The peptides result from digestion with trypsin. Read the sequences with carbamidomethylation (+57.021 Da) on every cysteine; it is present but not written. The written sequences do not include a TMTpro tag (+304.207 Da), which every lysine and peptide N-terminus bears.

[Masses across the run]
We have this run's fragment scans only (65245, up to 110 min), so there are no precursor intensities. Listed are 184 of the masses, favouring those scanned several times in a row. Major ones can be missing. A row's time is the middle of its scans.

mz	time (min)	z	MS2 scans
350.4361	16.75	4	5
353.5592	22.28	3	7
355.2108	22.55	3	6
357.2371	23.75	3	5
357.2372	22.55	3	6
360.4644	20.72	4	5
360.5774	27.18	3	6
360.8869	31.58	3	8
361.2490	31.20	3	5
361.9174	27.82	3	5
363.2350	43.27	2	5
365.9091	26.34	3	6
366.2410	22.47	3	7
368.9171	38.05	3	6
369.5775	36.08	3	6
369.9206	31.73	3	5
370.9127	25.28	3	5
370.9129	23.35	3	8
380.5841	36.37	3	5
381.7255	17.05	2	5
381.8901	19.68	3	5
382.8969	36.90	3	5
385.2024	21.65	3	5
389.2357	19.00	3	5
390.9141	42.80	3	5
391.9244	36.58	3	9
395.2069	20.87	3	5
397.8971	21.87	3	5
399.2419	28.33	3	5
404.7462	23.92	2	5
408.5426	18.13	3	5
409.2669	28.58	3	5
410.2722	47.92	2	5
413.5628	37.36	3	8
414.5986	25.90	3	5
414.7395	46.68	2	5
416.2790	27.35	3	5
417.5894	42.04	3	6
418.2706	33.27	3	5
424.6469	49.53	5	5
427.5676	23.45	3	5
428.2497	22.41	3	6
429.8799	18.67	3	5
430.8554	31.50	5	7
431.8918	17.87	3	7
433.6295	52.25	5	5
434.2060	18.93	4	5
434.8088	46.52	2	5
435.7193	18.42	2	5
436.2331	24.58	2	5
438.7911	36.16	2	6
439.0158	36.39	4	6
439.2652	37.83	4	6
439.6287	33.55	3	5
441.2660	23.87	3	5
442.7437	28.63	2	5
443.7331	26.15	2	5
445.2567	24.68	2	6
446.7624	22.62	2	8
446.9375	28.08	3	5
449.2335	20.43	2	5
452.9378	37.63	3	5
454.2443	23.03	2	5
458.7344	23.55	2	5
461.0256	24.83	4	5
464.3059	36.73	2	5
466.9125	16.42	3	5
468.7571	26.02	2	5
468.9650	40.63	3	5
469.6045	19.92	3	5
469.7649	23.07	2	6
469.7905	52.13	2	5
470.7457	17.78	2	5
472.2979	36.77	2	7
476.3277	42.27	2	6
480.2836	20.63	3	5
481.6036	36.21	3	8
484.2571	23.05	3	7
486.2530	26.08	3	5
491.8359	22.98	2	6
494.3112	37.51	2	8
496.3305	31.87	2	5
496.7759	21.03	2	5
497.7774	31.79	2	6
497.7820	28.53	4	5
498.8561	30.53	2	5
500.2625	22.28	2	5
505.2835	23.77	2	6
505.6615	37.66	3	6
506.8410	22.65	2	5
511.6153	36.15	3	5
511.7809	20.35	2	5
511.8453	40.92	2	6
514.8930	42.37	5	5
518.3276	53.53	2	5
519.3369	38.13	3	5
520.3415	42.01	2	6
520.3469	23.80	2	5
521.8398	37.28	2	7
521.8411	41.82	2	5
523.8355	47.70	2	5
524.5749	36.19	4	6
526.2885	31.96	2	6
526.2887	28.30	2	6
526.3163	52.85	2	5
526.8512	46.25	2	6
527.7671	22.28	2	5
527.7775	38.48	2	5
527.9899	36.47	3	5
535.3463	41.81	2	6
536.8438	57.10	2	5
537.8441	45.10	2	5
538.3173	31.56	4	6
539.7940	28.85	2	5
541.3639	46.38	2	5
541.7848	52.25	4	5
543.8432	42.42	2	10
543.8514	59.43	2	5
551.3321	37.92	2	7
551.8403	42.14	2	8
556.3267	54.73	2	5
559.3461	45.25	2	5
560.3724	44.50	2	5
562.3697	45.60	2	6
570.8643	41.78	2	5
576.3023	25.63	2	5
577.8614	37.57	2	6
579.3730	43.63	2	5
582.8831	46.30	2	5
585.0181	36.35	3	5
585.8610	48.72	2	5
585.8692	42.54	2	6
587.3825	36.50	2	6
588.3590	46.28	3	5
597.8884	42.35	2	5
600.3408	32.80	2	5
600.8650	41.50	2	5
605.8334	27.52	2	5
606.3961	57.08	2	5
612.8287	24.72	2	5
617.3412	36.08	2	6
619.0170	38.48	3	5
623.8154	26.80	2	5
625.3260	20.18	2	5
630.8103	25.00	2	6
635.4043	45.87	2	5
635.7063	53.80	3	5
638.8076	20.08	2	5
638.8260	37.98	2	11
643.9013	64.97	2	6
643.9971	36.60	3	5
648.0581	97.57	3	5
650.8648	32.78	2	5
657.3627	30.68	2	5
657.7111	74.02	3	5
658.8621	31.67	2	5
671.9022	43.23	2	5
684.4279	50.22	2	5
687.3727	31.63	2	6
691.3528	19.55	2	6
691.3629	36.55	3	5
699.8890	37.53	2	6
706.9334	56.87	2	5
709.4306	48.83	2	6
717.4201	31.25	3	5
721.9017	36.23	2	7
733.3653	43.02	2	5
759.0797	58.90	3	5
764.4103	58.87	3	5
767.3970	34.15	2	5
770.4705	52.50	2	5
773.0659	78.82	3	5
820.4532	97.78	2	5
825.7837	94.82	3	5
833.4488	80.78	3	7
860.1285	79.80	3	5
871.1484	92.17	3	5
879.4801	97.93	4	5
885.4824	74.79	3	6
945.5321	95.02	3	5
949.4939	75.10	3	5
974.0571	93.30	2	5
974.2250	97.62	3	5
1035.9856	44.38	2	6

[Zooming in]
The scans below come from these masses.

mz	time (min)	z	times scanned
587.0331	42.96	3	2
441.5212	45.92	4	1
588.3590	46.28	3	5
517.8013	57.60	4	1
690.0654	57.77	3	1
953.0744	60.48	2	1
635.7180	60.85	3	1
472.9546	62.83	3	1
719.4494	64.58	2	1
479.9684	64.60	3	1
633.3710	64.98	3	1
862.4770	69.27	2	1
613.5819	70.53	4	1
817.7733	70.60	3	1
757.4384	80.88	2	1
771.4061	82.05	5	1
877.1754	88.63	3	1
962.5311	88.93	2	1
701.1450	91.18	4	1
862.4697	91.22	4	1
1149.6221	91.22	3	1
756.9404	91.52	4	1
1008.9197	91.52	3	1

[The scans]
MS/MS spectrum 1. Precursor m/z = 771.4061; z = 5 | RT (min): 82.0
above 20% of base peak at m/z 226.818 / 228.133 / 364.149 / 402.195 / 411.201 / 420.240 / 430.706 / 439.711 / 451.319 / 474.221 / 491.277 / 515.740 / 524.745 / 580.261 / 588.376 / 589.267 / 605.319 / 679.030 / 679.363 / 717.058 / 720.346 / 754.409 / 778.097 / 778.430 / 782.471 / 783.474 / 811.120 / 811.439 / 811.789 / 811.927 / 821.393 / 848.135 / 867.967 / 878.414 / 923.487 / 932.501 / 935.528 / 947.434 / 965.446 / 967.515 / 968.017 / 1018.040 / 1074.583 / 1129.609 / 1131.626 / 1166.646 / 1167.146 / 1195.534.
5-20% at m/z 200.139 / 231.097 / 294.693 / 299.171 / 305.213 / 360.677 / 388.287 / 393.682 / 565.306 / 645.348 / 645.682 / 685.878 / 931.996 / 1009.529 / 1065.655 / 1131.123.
Annotated peaks: [(451.32, "y1 +K"), (588.38, "y2 +H"), (294.69, "y2^2+"), (935.53, "y5 +FAE"), (1129.61, "y7 +GH"), (565.31, "y7^2+"), (685.88, "y9^2+ +LQ"), (754.41, "y10^2+ +H"), (867.97, "y12^2+ +IN"), (932.00, "y13^2+ +Q"), (967.52, "y14^2+ +A"), (645.35, "y14^3+"), (1018.04, "y15^2+ +T"), (679.03, "y15^3+"), (1074.58, "y16^2+ +L"), (1131.12, "y17^2+ +L"), (1166.65, "y18^2+ +A"), (778.10, "y18^3+"), (811.12, "y19^3+ +V"), (420.24, "b1 +D"), (491.28, "b2 +A"), (605.32, "b3 +N"), (720.35, "b4 +D"), (821.39, "b5 +T"), (878.41, "b6 +G"), (965.45, "b7 +S"), (1195.53, "b9 +TE"), (923.49, "y13-17^2+"), (1009.53, "y15-17^2+"), (947.43, "b7-18"), (200.14, "int VQ-28"), (228.13, "int VQ"), (231.10, "int TE"), (299.17, "int QVA"), (305.21, "tag ion"), (645.68, "y14^3+ isotope"), (679.36, "y15^3+ isotope"), (778.43, "y18^3+ isotope"), (932.50, "y13^2+ isotope"), (968.02, "y14^2+ isotope"), (1131.63, "y17^2+ isotope"), (1167.15, "y18^2+ isotope")]
Possible peptides:
1. DANDTGSTEVQVALLTAQINHLQGHFAEHK (almost certain, 99%)

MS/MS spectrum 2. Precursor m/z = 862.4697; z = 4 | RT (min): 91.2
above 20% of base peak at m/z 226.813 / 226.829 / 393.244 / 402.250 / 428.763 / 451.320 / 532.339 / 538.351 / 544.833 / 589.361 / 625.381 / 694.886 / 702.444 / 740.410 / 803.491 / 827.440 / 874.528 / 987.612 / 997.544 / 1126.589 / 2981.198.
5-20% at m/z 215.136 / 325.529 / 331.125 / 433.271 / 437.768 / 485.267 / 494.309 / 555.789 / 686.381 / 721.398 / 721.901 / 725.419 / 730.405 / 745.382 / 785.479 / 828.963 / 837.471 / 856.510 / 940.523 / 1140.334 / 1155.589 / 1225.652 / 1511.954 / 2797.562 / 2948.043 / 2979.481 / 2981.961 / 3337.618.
Annotated peaks: [(451.32, "y1 +K"), (538.35, "y2 +S"), (625.38, "y3 +S"), (740.41, "y4 +D"), (827.44, "y5 +S"), (940.52, "y6 +L"), (997.54, "y7 +G"), (1126.59, "y8 +E"), (1225.65, "y9 +V"), (433.27, "b2 +GA"), (532.34, "b3 +V"), (589.36, "b4 +G"), (702.44, "b5 +L"), (803.49, "b6 +T"), (874.53, "b7 +A"), (987.61, "b8 +I"), (785.48, "b6-18"), (856.51, "b7-18"), (2979.48, "b28-17"), (215.14, "int LT"), (331.13, "int TDN")]
Possible peptides:
1. GAVGLTAITDNAALTYLGSQVEGLSDSSK (almost certain, 99%)

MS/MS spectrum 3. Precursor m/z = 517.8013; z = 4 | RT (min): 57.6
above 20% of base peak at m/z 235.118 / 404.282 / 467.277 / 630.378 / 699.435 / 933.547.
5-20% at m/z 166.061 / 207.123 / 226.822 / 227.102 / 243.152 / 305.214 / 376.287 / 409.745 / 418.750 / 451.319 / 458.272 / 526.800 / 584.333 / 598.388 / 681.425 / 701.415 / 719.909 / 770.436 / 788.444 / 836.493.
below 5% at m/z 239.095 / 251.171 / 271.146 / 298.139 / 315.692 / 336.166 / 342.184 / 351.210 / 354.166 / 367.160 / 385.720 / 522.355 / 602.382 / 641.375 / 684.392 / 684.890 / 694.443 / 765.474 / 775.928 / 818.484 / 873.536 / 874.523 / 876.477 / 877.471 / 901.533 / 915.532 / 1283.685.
Annotated peaks: [(451.32, "y1 +K"), (598.39, "y2 +F"), (699.44, "y3 +T"), (836.49, "y4 +H"), (418.75, "y4^2+"), (933.55, "y5 +P"), (467.28, "y5^2+"), (584.33, "y7^2+ +PH"), (684.39, "y9^2+ +SL"), (719.91, "y10^2+ +A"), (404.28, "b1 +V"), (630.38, "b3 +PE"), (701.42, "b4 +A"), (788.44, "b5 +S"), (901.53, "b6 +L"), (681.43, "y3-18"), (818.48, "y4-18"), (409.75, "y4-18^2+"), (915.53, "y5-18"), (458.27, "y5-18^2+"), (526.80, "y6-18^2+"), (770.44, "b5-18"), (376.29, "a1"), (602.38, "a3"), (873.54, "a6"), (207.12, "int PH-28"), (227.10, "int PE"), (235.12, "int PH"), (298.14, "int PEA"), (336.17, "int PHT"), (305.21, "tag ion"), (684.89, "y9^2+ isotope")]
Possible peptides:
1. VPEASLPHPHTFK (almost certain, 99%)

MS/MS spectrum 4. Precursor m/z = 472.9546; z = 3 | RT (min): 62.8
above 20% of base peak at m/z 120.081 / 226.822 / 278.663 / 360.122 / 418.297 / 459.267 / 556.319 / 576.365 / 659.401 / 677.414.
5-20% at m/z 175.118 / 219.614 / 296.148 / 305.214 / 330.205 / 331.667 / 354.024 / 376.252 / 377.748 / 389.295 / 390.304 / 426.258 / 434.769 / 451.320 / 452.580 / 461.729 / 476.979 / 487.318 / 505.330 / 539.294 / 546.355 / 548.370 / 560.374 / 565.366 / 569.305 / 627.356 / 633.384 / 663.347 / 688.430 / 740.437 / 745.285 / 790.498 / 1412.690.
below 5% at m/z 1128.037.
Annotated peaks: [(175.12, "y1 +R"), (459.27, "y4 +GNI"), (556.32, "y5 +P"), (278.66, "y5^2+"), (627.36, "y6 +A"), (740.44, "y7 +L"), (418.30, "b1 +L"), (505.33, "b2 +S"), (576.37, "b3 +A"), (677.41, "b4 +T"), (790.50, "b5 +L"), (539.29, "y5-17"), (487.32, "b2-18"), (659.40, "b4-18"), (390.30, "a1"), (548.37, "a3"), (305.21, "tag ion")]
Possible peptides:
1. LSATLAPGNIR (almost certain, 99%)

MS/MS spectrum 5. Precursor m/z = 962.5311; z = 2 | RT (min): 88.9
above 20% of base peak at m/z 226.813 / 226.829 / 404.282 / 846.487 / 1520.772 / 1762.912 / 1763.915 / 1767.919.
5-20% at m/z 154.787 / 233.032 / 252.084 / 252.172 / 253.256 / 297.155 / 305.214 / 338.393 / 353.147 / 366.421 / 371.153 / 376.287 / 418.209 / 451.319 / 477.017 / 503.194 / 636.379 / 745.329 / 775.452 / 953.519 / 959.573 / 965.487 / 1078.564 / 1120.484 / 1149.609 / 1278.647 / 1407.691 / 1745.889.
Annotated peaks: [(965.49, "y8"), (1078.56, "y9 +L"), (1149.61, "y10 +A"), (1278.65, "y11 +E"), (1407.69, "y12 +E"), (1520.77, "y13 +L"), (404.28, "b1 +V"), (775.45, "b4 +LEE"), (846.49, "b5 +A"), (959.57, "b6 +L"), (418.21, "y3-17"), (376.29, "a1"), (953.52, "precursor-18^2+"), (305.21, "tag ion")]
Possible peptides:
1. VLEEALLQASMPYR (highly likely, 90%)

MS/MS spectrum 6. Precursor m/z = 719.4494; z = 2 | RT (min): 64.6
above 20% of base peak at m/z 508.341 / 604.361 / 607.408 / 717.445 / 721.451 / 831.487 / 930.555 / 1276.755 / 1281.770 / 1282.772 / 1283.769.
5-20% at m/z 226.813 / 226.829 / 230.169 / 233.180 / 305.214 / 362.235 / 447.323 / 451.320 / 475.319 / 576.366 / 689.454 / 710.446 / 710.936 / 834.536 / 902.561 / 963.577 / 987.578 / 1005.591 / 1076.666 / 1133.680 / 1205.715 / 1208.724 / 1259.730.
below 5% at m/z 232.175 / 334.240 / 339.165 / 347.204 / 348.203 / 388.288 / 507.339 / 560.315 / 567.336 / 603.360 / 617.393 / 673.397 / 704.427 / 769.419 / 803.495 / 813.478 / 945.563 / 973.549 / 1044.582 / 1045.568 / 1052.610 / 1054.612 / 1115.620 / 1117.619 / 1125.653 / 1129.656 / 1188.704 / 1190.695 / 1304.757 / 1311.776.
Annotated peaks: [(451.32, "y1 +K"), (508.34, "y2 +G"), (607.41, "y3 +V"), (721.45, "y4 +N"), (834.54, "y5 +I"), (963.58, "y6 +E"), (1076.67, "y7 +L"), (362.24, "b1 +G"), (475.32, "b2 +L"), (604.36, "b3 +E"), (717.45, "b4 +I"), (831.49, "b5 +N"), (930.56, "b6 +V"), (987.58, "b7 +G"), (704.43, "y4-17"), (945.56, "y6-18"), (813.48, "b5-18"), (334.24, "a1"), (447.32, "a2"), (576.37, "a3"), (689.45, "a4"), (803.50, "a5"), (902.56, "a6"), (710.45, "precursor-18^2+"), (710.94, "precursor-17^2+"), (305.21, "tag ion")]
Possible peptides:
1. GLEINVGK (almost certain, 99%)

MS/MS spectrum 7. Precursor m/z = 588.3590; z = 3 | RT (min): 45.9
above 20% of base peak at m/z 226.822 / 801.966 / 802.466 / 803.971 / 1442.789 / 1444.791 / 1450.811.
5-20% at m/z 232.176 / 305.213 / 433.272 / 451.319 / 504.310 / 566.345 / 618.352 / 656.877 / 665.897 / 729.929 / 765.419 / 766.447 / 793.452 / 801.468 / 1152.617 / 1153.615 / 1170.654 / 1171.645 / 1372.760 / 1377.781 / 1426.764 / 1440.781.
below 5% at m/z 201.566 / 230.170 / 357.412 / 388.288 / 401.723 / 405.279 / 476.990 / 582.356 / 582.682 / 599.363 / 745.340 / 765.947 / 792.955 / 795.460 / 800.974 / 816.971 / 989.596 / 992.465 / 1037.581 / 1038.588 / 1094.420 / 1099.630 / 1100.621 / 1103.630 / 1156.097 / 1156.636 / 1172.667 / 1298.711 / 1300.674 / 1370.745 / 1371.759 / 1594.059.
Annotated peaks: [(451.32, "y1 +K"), (566.35, "y2 +D"), (665.90, "y6^2+"), (433.27, "b1 +Q"), (504.31, "b2 +A"), (618.35, "b3 +N"), (765.42, "b4 +F"), (599.36, "b5^2+ +K"), (656.88, "b6^2+ +D"), (405.28, "a1"), (582.36, "precursor-18^3+"), (582.68, "precursor-17^3+"), (305.21, "tag ion")]
Possible peptides:
1. QANFKDK (highly likely, 90%)

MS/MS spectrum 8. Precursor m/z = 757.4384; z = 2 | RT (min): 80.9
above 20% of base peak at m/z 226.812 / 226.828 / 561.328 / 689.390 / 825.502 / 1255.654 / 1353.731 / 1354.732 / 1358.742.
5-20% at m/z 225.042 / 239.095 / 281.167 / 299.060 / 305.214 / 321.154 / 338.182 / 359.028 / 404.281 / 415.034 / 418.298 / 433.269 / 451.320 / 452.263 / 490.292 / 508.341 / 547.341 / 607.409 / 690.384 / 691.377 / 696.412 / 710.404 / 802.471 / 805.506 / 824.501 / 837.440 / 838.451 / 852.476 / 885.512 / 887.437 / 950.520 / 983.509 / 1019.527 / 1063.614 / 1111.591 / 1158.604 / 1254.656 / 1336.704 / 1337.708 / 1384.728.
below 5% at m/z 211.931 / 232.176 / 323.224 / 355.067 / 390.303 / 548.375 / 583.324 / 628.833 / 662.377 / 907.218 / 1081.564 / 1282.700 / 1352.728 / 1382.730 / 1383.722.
Annotated peaks: [(338.18, "y2 +YR"), (824.50, "y6"), (404.28, "b1 +V"), (837.44, "b5"), (950.52, "b6 +I"), (1063.61, "b7 +I"), (321.15, "y2-17"), (305.21, "tag ion")]
Possible peptides:
1. VGNDFIIIYR (highly likely, 90%)
Probable second peptide in the scan: QGAQLTLPGEQFLTHAVR/3 at m/z 757.42, with b2 490.29, b3 561.33, b4 689.39, y6 696.41, b5 802.47, y11 1254.66

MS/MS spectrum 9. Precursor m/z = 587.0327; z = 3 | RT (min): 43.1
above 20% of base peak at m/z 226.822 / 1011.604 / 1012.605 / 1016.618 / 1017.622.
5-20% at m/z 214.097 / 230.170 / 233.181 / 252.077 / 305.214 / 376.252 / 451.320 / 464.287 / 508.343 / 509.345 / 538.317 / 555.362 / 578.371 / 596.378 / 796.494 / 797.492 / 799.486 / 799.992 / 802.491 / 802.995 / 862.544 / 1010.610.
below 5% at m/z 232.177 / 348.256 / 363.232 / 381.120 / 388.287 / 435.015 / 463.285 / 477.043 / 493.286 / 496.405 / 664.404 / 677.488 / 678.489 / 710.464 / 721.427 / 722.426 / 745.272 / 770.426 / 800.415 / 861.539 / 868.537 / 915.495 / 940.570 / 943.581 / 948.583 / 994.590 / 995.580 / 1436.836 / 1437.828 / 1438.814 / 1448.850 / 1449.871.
Annotated peaks: none made
Possible peptides: unknown

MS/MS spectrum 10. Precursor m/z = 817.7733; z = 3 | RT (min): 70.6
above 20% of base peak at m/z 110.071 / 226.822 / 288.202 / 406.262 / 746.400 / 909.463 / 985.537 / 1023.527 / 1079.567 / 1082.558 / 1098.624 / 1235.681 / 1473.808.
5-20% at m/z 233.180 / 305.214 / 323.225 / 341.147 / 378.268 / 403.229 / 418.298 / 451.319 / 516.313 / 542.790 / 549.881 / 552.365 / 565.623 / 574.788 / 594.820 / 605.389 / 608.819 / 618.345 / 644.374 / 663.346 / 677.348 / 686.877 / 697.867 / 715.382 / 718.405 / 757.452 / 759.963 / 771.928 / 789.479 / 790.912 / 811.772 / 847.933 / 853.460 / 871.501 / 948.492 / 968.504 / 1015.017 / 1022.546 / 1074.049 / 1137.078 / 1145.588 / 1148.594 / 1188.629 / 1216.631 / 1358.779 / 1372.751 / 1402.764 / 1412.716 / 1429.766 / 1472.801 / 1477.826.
Annotated peaks: [(288.20, "y2 +LR"), (403.23, "y3 +D"), (516.31, "y4 +L"), (644.37, "y5 +Q"), (757.45, "y6 +L"), (871.50, "y7 +N"), (985.54, "y8 +N"), (1098.62, "y9 +L"), (1235.68, "y10 +H"), (618.35, "y10^2+"), (1372.75, "y11 +H"), (686.88, "y11^2+"), (1429.77, "y12 +G"), (715.38, "y12^2+"), (771.93, "y13^2+ +I"), (853.46, "y14^2+ +Y"), (1023.53, "y17^2+ +PQD"), (406.26, "b1 +T"), (746.40, "b4 +PQD"), (909.46, "b5 +Y"), (1022.55, "b6 +I"), (1079.57, "b7 +G"), (1216.63, "b8 +H"), (608.82, "b8^2+"), (677.35, "b9^2+ +H"), (790.91, "b11^2+ +LN"), (847.93, "b12^2+ +N"), (968.50, "b14^2+ +LQ"), (1082.56, "b16^2+ +LD"), (1015.02, "y17-17^2+"), (1074.05, "b16-17^2+"), (378.27, "a1"), (718.41, "a4"), (1188.63, "a8"), (811.77, "precursor-18^3+"), (341.15, "int PQD"), (110.07, "immonium H"), (305.21, "tag ion")]
Possible peptides:
1. TPQDYIGHHLNNLQLDLR (almost certain, 99%)

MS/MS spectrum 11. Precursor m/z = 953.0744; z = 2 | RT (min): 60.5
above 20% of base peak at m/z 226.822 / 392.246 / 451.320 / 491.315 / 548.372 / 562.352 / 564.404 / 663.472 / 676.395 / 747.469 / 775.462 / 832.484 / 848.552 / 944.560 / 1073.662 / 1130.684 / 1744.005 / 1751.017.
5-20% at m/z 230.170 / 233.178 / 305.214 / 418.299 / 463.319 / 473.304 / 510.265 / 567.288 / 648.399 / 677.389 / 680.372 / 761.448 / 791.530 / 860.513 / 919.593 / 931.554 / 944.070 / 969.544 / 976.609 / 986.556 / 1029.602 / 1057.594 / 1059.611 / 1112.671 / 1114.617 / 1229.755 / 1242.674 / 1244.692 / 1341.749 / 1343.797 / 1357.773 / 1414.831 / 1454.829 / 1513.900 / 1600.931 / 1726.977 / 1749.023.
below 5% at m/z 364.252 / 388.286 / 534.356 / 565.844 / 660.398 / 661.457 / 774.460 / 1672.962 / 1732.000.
Annotated peaks: [(451.32, "y1 +K"), (564.40, "y2 +L"), (663.47, "y3 +V"), (791.53, "y4 +Q"), (848.55, "y5 +G"), (919.59, "y6 +A"), (976.61, "y7 +G"), (1073.66, "y8 +P"), (1130.68, "y9 +G"), (565.84, "y9^2+"), (1229.76, "y10 +V"), (1343.80, "y11 +N"), (1414.83, "y12 +A"), (1513.90, "y13 +V"), (392.25, "b1 +S"), (491.32, "b2 +V"), (562.35, "b3 +A"), (676.40, "b4 +N"), (775.46, "b5 +V"), (832.48, "b6 +G"), (986.56, "b8 +PG"), (1057.59, "b9 +A"), (1114.62, "b10 +G"), (1242.67, "b11 +Q"), (1341.75, "b12 +V"), (1454.83, "b13 +L"), (473.30, "b2-18"), (364.25, "a1"), (463.32, "a2"), (534.36, "a3"), (648.40, "a4"), (747.47, "a5"), (1029.60, "a9"), (944.07, "precursor-18^2+"), (944.56, "precursor-17^2+"), (510.27, "int PGAGQV"), (305.21, "tag ion")]
Possible peptides:
1. SVANVGPGAGQVLK (almost certain, 99%)

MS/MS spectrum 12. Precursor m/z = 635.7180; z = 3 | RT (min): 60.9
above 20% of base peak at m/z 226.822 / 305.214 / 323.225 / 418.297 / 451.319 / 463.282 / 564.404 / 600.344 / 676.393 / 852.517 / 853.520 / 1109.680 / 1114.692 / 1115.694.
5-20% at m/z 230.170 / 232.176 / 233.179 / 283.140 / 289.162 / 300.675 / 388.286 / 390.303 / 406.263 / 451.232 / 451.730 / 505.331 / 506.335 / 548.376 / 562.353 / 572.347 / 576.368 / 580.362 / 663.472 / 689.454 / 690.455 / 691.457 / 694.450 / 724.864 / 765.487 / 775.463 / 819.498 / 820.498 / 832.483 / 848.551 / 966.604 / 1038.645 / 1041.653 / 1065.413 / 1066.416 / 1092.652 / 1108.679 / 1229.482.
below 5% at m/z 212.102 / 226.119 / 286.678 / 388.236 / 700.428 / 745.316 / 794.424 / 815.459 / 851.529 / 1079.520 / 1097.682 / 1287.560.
The same neutral mass as scan 11, in a different charge state and at about the same time. The peaks in common include that scan's b3, b4, b5, b6, y1, y2, y3 and y5.
Annotated peaks: [(451.32, "y1 +K"), (564.40, "y2 +L"), (663.47, "y3 +V"), (848.55, "y5 +GQ"), (562.35, "b3 +SVA"), (676.39, "b4 +N"), (775.46, "b5 +V"), (832.48, "b6 +G"), (815.46, "b6-17"), (305.21, "tag ion")]
Possible peptides:
1. SVANVGPGAGQVLK (almost certain, 98%)

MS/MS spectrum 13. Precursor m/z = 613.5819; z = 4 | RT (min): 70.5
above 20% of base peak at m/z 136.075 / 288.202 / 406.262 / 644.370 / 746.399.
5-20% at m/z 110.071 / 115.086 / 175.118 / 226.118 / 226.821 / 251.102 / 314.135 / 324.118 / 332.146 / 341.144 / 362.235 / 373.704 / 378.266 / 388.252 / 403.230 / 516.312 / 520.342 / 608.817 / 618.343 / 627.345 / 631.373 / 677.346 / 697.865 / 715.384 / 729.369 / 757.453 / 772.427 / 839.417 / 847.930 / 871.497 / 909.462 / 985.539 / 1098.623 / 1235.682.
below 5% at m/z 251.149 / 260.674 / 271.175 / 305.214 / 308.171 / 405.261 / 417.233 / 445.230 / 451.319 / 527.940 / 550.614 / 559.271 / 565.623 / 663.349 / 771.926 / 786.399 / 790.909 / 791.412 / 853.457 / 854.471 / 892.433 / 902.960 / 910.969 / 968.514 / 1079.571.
Same neutral mass as scan 10, in a different charge state and at about the same time. Shared peaks include scan 10's y7, y8, y9, y10, y10^2+, y12^2+, y13^2+ and y14^2+.
Annotated peaks: [(175.12, "y1 +R"), (288.20, "y2 +L"), (403.23, "y3 +D"), (516.31, "y4 +L"), (644.37, "y5 +Q"), (757.45, "y6 +L"), (871.50, "y7 +N"), (985.54, "y8 +N"), (1098.62, "y9 +L"), (1235.68, "y10 +H"), (618.34, "y10^2+"), (715.38, "y12^2+ +GH"), (771.93, "y13^2+ +I"), (853.46, "y14^2+ +Y"), (910.97, "y15^2+ +D"), (406.26, "b1 +T"), (631.37, "b3 +PQ"), (746.40, "b4 +D"), (909.46, "b5 +Y"), (1079.57, "b7 +IG"), (608.82, "b8^2+ +H"), (677.35, "b9^2+ +H"), (790.91, "b11^2+ +LN"), (847.93, "b12^2+ +N"), (565.62, "b12^3+"), (271.18, "y2-17"), (627.35, "y5-17"), (854.47, "y7-17"), (729.37, "b4-17"), (892.43, "b5-17"), (839.42, "b12-17^2+"), (378.27, "a1"), (226.12, "int PQ"), (251.15, "int HL"), (308.17, "int IGH"), (332.15, "int GHH"), (341.14, "int PQD"), (445.23, "int IGHH"), (110.07, "immonium H"), (136.08, "immonium Y"), (305.21, "tag ion"), (772.43, "y13^2+ isotope"), (791.41, "b11^2+ isotope")]
Possible peptides:
1. TPQDYIGHHLNNLQLDLR (almost certain, 99%)

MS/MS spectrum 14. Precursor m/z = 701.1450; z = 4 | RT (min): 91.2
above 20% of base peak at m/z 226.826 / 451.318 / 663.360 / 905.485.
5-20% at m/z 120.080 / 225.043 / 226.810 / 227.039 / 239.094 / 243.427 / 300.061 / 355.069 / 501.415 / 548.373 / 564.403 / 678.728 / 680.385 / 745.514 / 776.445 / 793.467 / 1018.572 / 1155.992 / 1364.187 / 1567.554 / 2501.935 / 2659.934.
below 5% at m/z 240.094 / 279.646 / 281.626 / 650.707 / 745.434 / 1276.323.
Annotated peaks: [(451.32, "y1 +K"), (680.39, "y3 +ND"), (793.47, "y4 +L"), (663.36, "b4"), (776.45, "b5 +I"), (905.49, "b6 +E"), (1018.57, "b7 +L"), (120.08, "immonium F")]
Possible peptides:
1. VSGDIELVPVFTAGVGYLNDK (highly likely, 90%)

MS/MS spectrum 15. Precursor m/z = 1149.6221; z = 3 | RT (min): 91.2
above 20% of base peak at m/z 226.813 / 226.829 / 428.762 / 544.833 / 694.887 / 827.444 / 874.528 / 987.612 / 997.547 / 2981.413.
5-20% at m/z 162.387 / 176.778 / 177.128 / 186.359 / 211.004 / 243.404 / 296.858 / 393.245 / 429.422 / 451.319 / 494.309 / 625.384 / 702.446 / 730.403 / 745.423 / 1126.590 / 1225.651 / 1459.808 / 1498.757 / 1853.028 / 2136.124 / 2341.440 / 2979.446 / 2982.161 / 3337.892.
The same neutral mass as scan 2, in a different charge state and at about the same time. Recurring here: that scan's b7, b8, y1, y3, y5, y7, y8 and y9.
Annotated peaks: [(451.32, "y1 +K"), (625.38, "y3 +SS"), (827.44, "y5 +SD"), (997.55, "y7 +GL"), (1126.59, "y8 +E"), (1225.65, "y9 +V"), (702.45, "b5"), (874.53, "b7 +TA"), (987.61, "b8 +I"), (1459.81, "b13")]
Possible peptides:
1. GAVGLTAITDNAALTYLGSQVEGLSDSSK (highly likely, 90%)

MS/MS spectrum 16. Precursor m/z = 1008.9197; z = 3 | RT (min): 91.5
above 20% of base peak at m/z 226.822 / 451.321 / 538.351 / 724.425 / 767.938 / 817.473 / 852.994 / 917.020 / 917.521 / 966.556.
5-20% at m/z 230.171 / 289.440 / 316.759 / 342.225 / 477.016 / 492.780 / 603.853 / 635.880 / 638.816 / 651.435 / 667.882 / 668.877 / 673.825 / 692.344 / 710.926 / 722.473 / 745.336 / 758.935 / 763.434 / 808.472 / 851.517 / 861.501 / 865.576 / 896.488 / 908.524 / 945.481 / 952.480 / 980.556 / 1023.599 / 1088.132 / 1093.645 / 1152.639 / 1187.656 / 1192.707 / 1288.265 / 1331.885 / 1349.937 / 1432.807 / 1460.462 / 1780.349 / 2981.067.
Annotated peaks: [(451.32, "y1 +K"), (538.35, "y2 +S"), (651.44, "y3 +L"), (722.47, "y4 +A"), (851.52, "y5 +E"), (980.56, "y6 +E"), (1093.65, "y7 +I"), (1192.71, "y8 +V"), (865.58, "b2 +QK"), (603.85, "b5^2+ +PED"), (667.88, "b6^2+ +Q"), (724.43, "b7^2+ +I"), (767.94, "b8^2+ +S"), (817.47, "b9^2+ +V"), (852.99, "b10^2+ +A"), (917.02, "b11^2+ +Q"), (966.56, "b12^2+ +V"), (1187.66, "b16^2+"), (758.94, "b8-18^2+"), (808.47, "b9-18^2+"), (917.52, "b11^2+ isotope")]
Possible peptides:
1. QKPEDQISVAQVIEEALSK (almost certain, 99%)

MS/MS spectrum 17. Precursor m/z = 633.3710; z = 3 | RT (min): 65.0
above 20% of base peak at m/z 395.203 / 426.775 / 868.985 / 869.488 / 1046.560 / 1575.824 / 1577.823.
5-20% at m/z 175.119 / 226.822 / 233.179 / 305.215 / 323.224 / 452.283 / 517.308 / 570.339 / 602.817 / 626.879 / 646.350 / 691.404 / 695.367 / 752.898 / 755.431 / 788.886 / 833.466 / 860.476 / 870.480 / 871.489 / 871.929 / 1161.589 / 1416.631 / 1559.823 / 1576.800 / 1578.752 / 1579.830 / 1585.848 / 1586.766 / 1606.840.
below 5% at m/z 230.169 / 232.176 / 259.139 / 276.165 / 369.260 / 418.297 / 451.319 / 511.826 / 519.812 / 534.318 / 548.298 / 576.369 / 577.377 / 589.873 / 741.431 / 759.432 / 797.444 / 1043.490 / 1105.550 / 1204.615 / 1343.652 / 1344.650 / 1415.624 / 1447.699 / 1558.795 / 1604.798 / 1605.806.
Annotated peaks: [(175.12, "y1 +R"), (276.17, "y2 +T"), (517.31, "y4 +QI"), (646.35, "y5 +E"), (759.43, "y6 +I"), (860.48, "y7 +T"), (1046.56, "y8 +W"), (1161.59, "y9 +D"), (369.26, "b1^2+ +K"), (426.78, "b2^2+ +D"), (519.81, "b3^2+ +W"), (570.34, "b4^2+ +T"), (626.88, "b5^2+ +I"), (691.40, "b6^2+ +E"), (755.43, "b7^2+ +Q"), (259.14, "y2-17"), (741.43, "y6-18"), (305.22, "tag ion")]
Possible peptides:
1. KDWTIEQITR (almost certain, 99%)

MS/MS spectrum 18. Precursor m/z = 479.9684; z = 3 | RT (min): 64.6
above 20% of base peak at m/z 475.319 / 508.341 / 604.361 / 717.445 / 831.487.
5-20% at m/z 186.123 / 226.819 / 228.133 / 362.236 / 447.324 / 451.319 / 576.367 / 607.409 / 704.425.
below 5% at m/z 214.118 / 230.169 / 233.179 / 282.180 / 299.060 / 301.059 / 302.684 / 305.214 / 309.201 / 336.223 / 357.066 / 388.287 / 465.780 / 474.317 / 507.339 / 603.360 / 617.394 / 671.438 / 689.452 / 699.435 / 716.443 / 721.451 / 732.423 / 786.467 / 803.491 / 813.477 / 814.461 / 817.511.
The same neutral mass as scan 6, in a different charge state and at about the same time. Recurring here: scan 6's b2, b3, b4, b5, y1, y2, y3 and y4.
Annotated peaks: [(451.32, "y1 +K"), (508.34, "y2 +G"), (607.41, "y3 +V"), (721.45, "y4 +N"), (362.24, "b1 +G"), (475.32, "b2 +L"), (604.36, "b3 +E"), (717.45, "b4 +I"), (831.49, "b5 +N"), (704.43, "y4-17"), (817.51, "y5-17"), (699.44, "b4-18"), (813.48, "b5-18"), (814.46, "b5-17"), (447.32, "a2"), (576.37, "a3"), (689.45, "a4"), (803.49, "a5"), (186.12, "int NV-28"), (214.12, "int NV"), (228.13, "int IN"), (305.21, "tag ion")]
Possible peptides:
1. GLEINVGK (almost certain, 99%)

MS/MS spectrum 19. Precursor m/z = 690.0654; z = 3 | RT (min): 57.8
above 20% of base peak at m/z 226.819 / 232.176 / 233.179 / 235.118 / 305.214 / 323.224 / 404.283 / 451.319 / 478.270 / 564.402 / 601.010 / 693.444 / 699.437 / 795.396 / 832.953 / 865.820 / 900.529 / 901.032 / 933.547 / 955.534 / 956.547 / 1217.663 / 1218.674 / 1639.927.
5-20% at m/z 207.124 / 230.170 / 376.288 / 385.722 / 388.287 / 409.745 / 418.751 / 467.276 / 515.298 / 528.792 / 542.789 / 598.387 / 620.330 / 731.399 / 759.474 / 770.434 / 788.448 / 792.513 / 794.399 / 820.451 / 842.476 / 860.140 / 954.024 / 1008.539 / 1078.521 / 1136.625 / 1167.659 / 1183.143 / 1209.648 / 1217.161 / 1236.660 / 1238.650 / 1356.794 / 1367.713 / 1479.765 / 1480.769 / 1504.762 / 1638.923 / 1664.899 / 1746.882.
Same neutral mass as scan 3, at another charge and at about the same time. Recurring here: that scan's b1, b5, y1, y2, y3, y4^2+, y5 and y5^2+.
Annotated peaks: [(451.32, "y1 +K"), (598.39, "y2 +F"), (699.44, "y3 +T"), (418.75, "y4^2+ +H"), (933.55, "y5 +P"), (467.28, "y5^2+"), (1167.66, "y7 +PH"), (1664.90, "y12"), (832.95, "y12^2+"), (404.28, "b1 +V"), (788.45, "b5"), (409.75, "y4-18^2+"), (770.43, "b5-18"), (376.29, "a1"), (305.21, "tag ion")]
Possible peptides:
1. VPEASLPHPHTFK (almost certain, 99%)

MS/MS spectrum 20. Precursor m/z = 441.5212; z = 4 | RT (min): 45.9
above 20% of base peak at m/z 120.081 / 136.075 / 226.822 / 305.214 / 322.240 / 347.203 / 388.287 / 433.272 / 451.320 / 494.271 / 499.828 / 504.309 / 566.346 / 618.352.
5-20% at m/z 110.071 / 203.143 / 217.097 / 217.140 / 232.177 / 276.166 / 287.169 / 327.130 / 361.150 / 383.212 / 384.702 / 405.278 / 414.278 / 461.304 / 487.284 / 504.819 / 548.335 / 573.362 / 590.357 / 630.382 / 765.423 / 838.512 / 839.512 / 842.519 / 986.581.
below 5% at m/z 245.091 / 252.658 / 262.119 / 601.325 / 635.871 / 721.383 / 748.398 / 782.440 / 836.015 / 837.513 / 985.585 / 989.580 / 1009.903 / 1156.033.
The same neutral mass as scan 7, at another charge and at about the same time. The peaks in common include that scan's b1, b2, b3, b4, y1 and y2.
Annotated peaks: [(451.32, "y1 +K"), (566.35, "y2 +D"), (499.83, "y3^2+ +K"), (573.36, "y4^2+ +F"), (630.38, "y5^2+ +N"), (433.27, "b1 +Q"), (504.31, "b2 +A"), (618.35, "b3 +N"), (765.42, "b4 +F"), (548.34, "y2-18"), (487.28, "b2-17"), (601.33, "b3-17"), (748.40, "b4-17"), (405.28, "a1"), (590.36, "a3"), (262.12, "int NF"), (120.08, "immonium F"), (305.21, "tag ion")]
Possible peptides:
1. QANFKDK (almost certain, 99%)

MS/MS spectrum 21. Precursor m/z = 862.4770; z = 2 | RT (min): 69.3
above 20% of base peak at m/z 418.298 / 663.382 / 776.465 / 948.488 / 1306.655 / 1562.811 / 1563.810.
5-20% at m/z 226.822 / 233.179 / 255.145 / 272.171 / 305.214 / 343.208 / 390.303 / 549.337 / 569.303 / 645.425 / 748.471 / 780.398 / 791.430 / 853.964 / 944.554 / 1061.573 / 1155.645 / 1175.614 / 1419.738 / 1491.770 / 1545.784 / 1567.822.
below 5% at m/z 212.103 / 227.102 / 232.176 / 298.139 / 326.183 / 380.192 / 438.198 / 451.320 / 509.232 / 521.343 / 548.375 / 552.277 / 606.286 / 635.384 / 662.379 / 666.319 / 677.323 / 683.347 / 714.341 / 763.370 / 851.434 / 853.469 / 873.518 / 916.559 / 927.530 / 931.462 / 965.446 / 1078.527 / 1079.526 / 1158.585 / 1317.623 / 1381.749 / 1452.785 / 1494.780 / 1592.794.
Annotated peaks: [(272.17, "y2 +PR"), (343.21, "y3 +A"), (569.30, "y5 +PE"), (683.35, "y6 +N"), (780.40, "y7 +P"), (851.43, "y8 +A"), (948.49, "y9 +P"), (1061.57, "y10 +L"), (1175.61, "y11 +N"), (1306.66, "y12 +M"), (418.30, "b1 +L"), (549.34, "b2 +M"), (663.38, "b3 +N"), (776.47, "b4 +L"), (873.52, "b5 +P"), (944.55, "b6 +A"), (1155.65, "b8 +PN"), (1381.75, "b10 +PE"), (1452.79, "b11 +A"), (255.15, "y2-17"), (326.18, "y3-17"), (552.28, "y5-17"), (666.32, "y6-17"), (763.37, "y7-17"), (931.46, "y9-17"), (1158.59, "y11-17"), (927.53, "b6-17"), (390.30, "a1"), (521.34, "a2"), (635.38, "a3"), (748.47, "a4"), (916.56, "a6"), (853.47, "precursor-18^2+"), (853.96, "precursor-17^2+"), (212.10, "int PN"), (227.10, "int PE"), (298.14, "int PEA"), (380.19, "int PAPN"), (438.20, "int PNPE"), (509.23, "int PNPEA"), (606.29, "int PAPNPE"), (305.21, "tag ion")]
Possible peptides:
1. LMNLPAPNPEAPR (almost certain, 99%)

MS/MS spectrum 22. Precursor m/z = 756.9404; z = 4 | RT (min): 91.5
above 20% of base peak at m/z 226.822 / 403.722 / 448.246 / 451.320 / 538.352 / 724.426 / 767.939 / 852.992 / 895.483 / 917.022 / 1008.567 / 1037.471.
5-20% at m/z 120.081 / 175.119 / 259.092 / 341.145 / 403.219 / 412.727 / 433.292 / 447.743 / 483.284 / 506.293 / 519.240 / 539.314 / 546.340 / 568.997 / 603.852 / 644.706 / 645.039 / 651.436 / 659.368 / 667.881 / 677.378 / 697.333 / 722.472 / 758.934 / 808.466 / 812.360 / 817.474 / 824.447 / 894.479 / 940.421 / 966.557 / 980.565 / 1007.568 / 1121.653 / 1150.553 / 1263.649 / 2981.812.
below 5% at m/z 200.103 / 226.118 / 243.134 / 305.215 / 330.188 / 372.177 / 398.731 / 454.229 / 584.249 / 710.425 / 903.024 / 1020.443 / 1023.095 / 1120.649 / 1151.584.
Same neutral mass as scan 16, in a different charge state and at about the same time. Shared peaks include scan 16's b10^2+, b11^2+, b12^2+, y1, y2, y3, y4 and y6.
Annotated peaks: [(451.32, "y1 +K"), (538.35, "y2 +S"), (651.44, "y3 +L"), (722.47, "y4 +A"), (980.57, "y6 +EE"), (433.29, "b2^2+ +QK"), (546.34, "b4^2+ +PE"), (603.85, "b5^2+ +D"), (667.88, "b6^2+ +Q"), (724.43, "b7^2+ +I"), (767.94, "b8^2+ +S"), (817.47, "b9^2+ +V"), (852.99, "b10^2+ +A"), (917.02, "b11^2+ +Q"), (966.56, "b12^2+ +V"), (1023.10, "b13^2+ +I"), (659.37, "b6-17^2+"), (758.93, "b8-18^2+"), (808.47, "b9-18^2+"), (372.18, "int IEE"), (305.22, "tag ion")]
Possible peptides:
1. QKPEDQISVAQVIEEALSK (almost certain, 99%)
Probable second peptide in the scan: EVGSFALLIPQDLYMDR/3 at m/z 757.74, with y1 175.12, y4 584.25, b4 677.38, y5 697.33, y6 812.36, b5 824.45, b6 895.48, y7 940.42, b7 1008.57, y8 1037.47, b8 1121.65, y9 1150.55

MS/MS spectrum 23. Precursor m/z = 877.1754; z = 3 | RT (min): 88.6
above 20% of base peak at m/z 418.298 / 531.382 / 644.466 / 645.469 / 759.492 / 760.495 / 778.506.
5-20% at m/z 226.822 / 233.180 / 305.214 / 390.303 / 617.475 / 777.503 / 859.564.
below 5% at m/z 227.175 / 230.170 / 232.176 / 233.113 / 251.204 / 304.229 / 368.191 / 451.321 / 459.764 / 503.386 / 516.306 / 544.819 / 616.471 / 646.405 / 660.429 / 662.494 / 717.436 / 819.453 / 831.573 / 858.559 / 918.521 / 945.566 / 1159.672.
Annotated peaks: [(451.32, "y1 +K"), (660.43, "b3 +EIL"), (945.57, "b6 +PTS"), (305.21, "tag ion")]
Possible peptides:
1. EILPTSPYILSTVESAATK picked at isotope +1 (less likely, 35%)
2. AAIEAKMQELAQASQK (less likely, 25%)
3. anything else (about even, 40%)
The evidence is split between these peptides.

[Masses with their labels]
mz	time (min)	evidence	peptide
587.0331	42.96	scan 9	no label
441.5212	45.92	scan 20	QANFKDK
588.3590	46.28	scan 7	QANFKDK
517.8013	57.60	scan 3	VPEASLPHPHTFK
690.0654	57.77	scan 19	VPEASLPHPHTFK
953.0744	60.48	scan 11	SVANVGPGAGQVLK
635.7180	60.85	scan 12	SVANVGPGAGQVLK
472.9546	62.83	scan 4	LSATLAPGNIR
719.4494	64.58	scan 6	GLEINVGK
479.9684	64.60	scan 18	GLEINVGK
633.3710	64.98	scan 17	KDWTIEQITR
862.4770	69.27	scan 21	LMNLPAPNPEAPR
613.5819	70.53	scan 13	TPQDYIGHHLNNLQLDLR
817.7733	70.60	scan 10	TPQDYIGHHLNNLQLDLR
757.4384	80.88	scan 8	VGNDFIIIYR
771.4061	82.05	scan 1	DANDTGSTEVQVALLTAQINHLQGHFAEHK
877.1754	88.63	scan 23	EILPTSPYILSTVESAATK picked at isotope +1 (only a guess)
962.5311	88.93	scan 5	VLEEALLQASMPYR
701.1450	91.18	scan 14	VSGDIELVPVFTAGVGYLNDK
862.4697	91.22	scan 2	GAVGLTAITDNAALTYLGSQVEGLSDSSK
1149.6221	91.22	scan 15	GAVGLTAITDNAALTYLGSQVEGLSDSSK
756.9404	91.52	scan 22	QKPEDQISVAQVIEEALSK
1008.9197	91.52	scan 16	QKPEDQISVAQVIEEALSK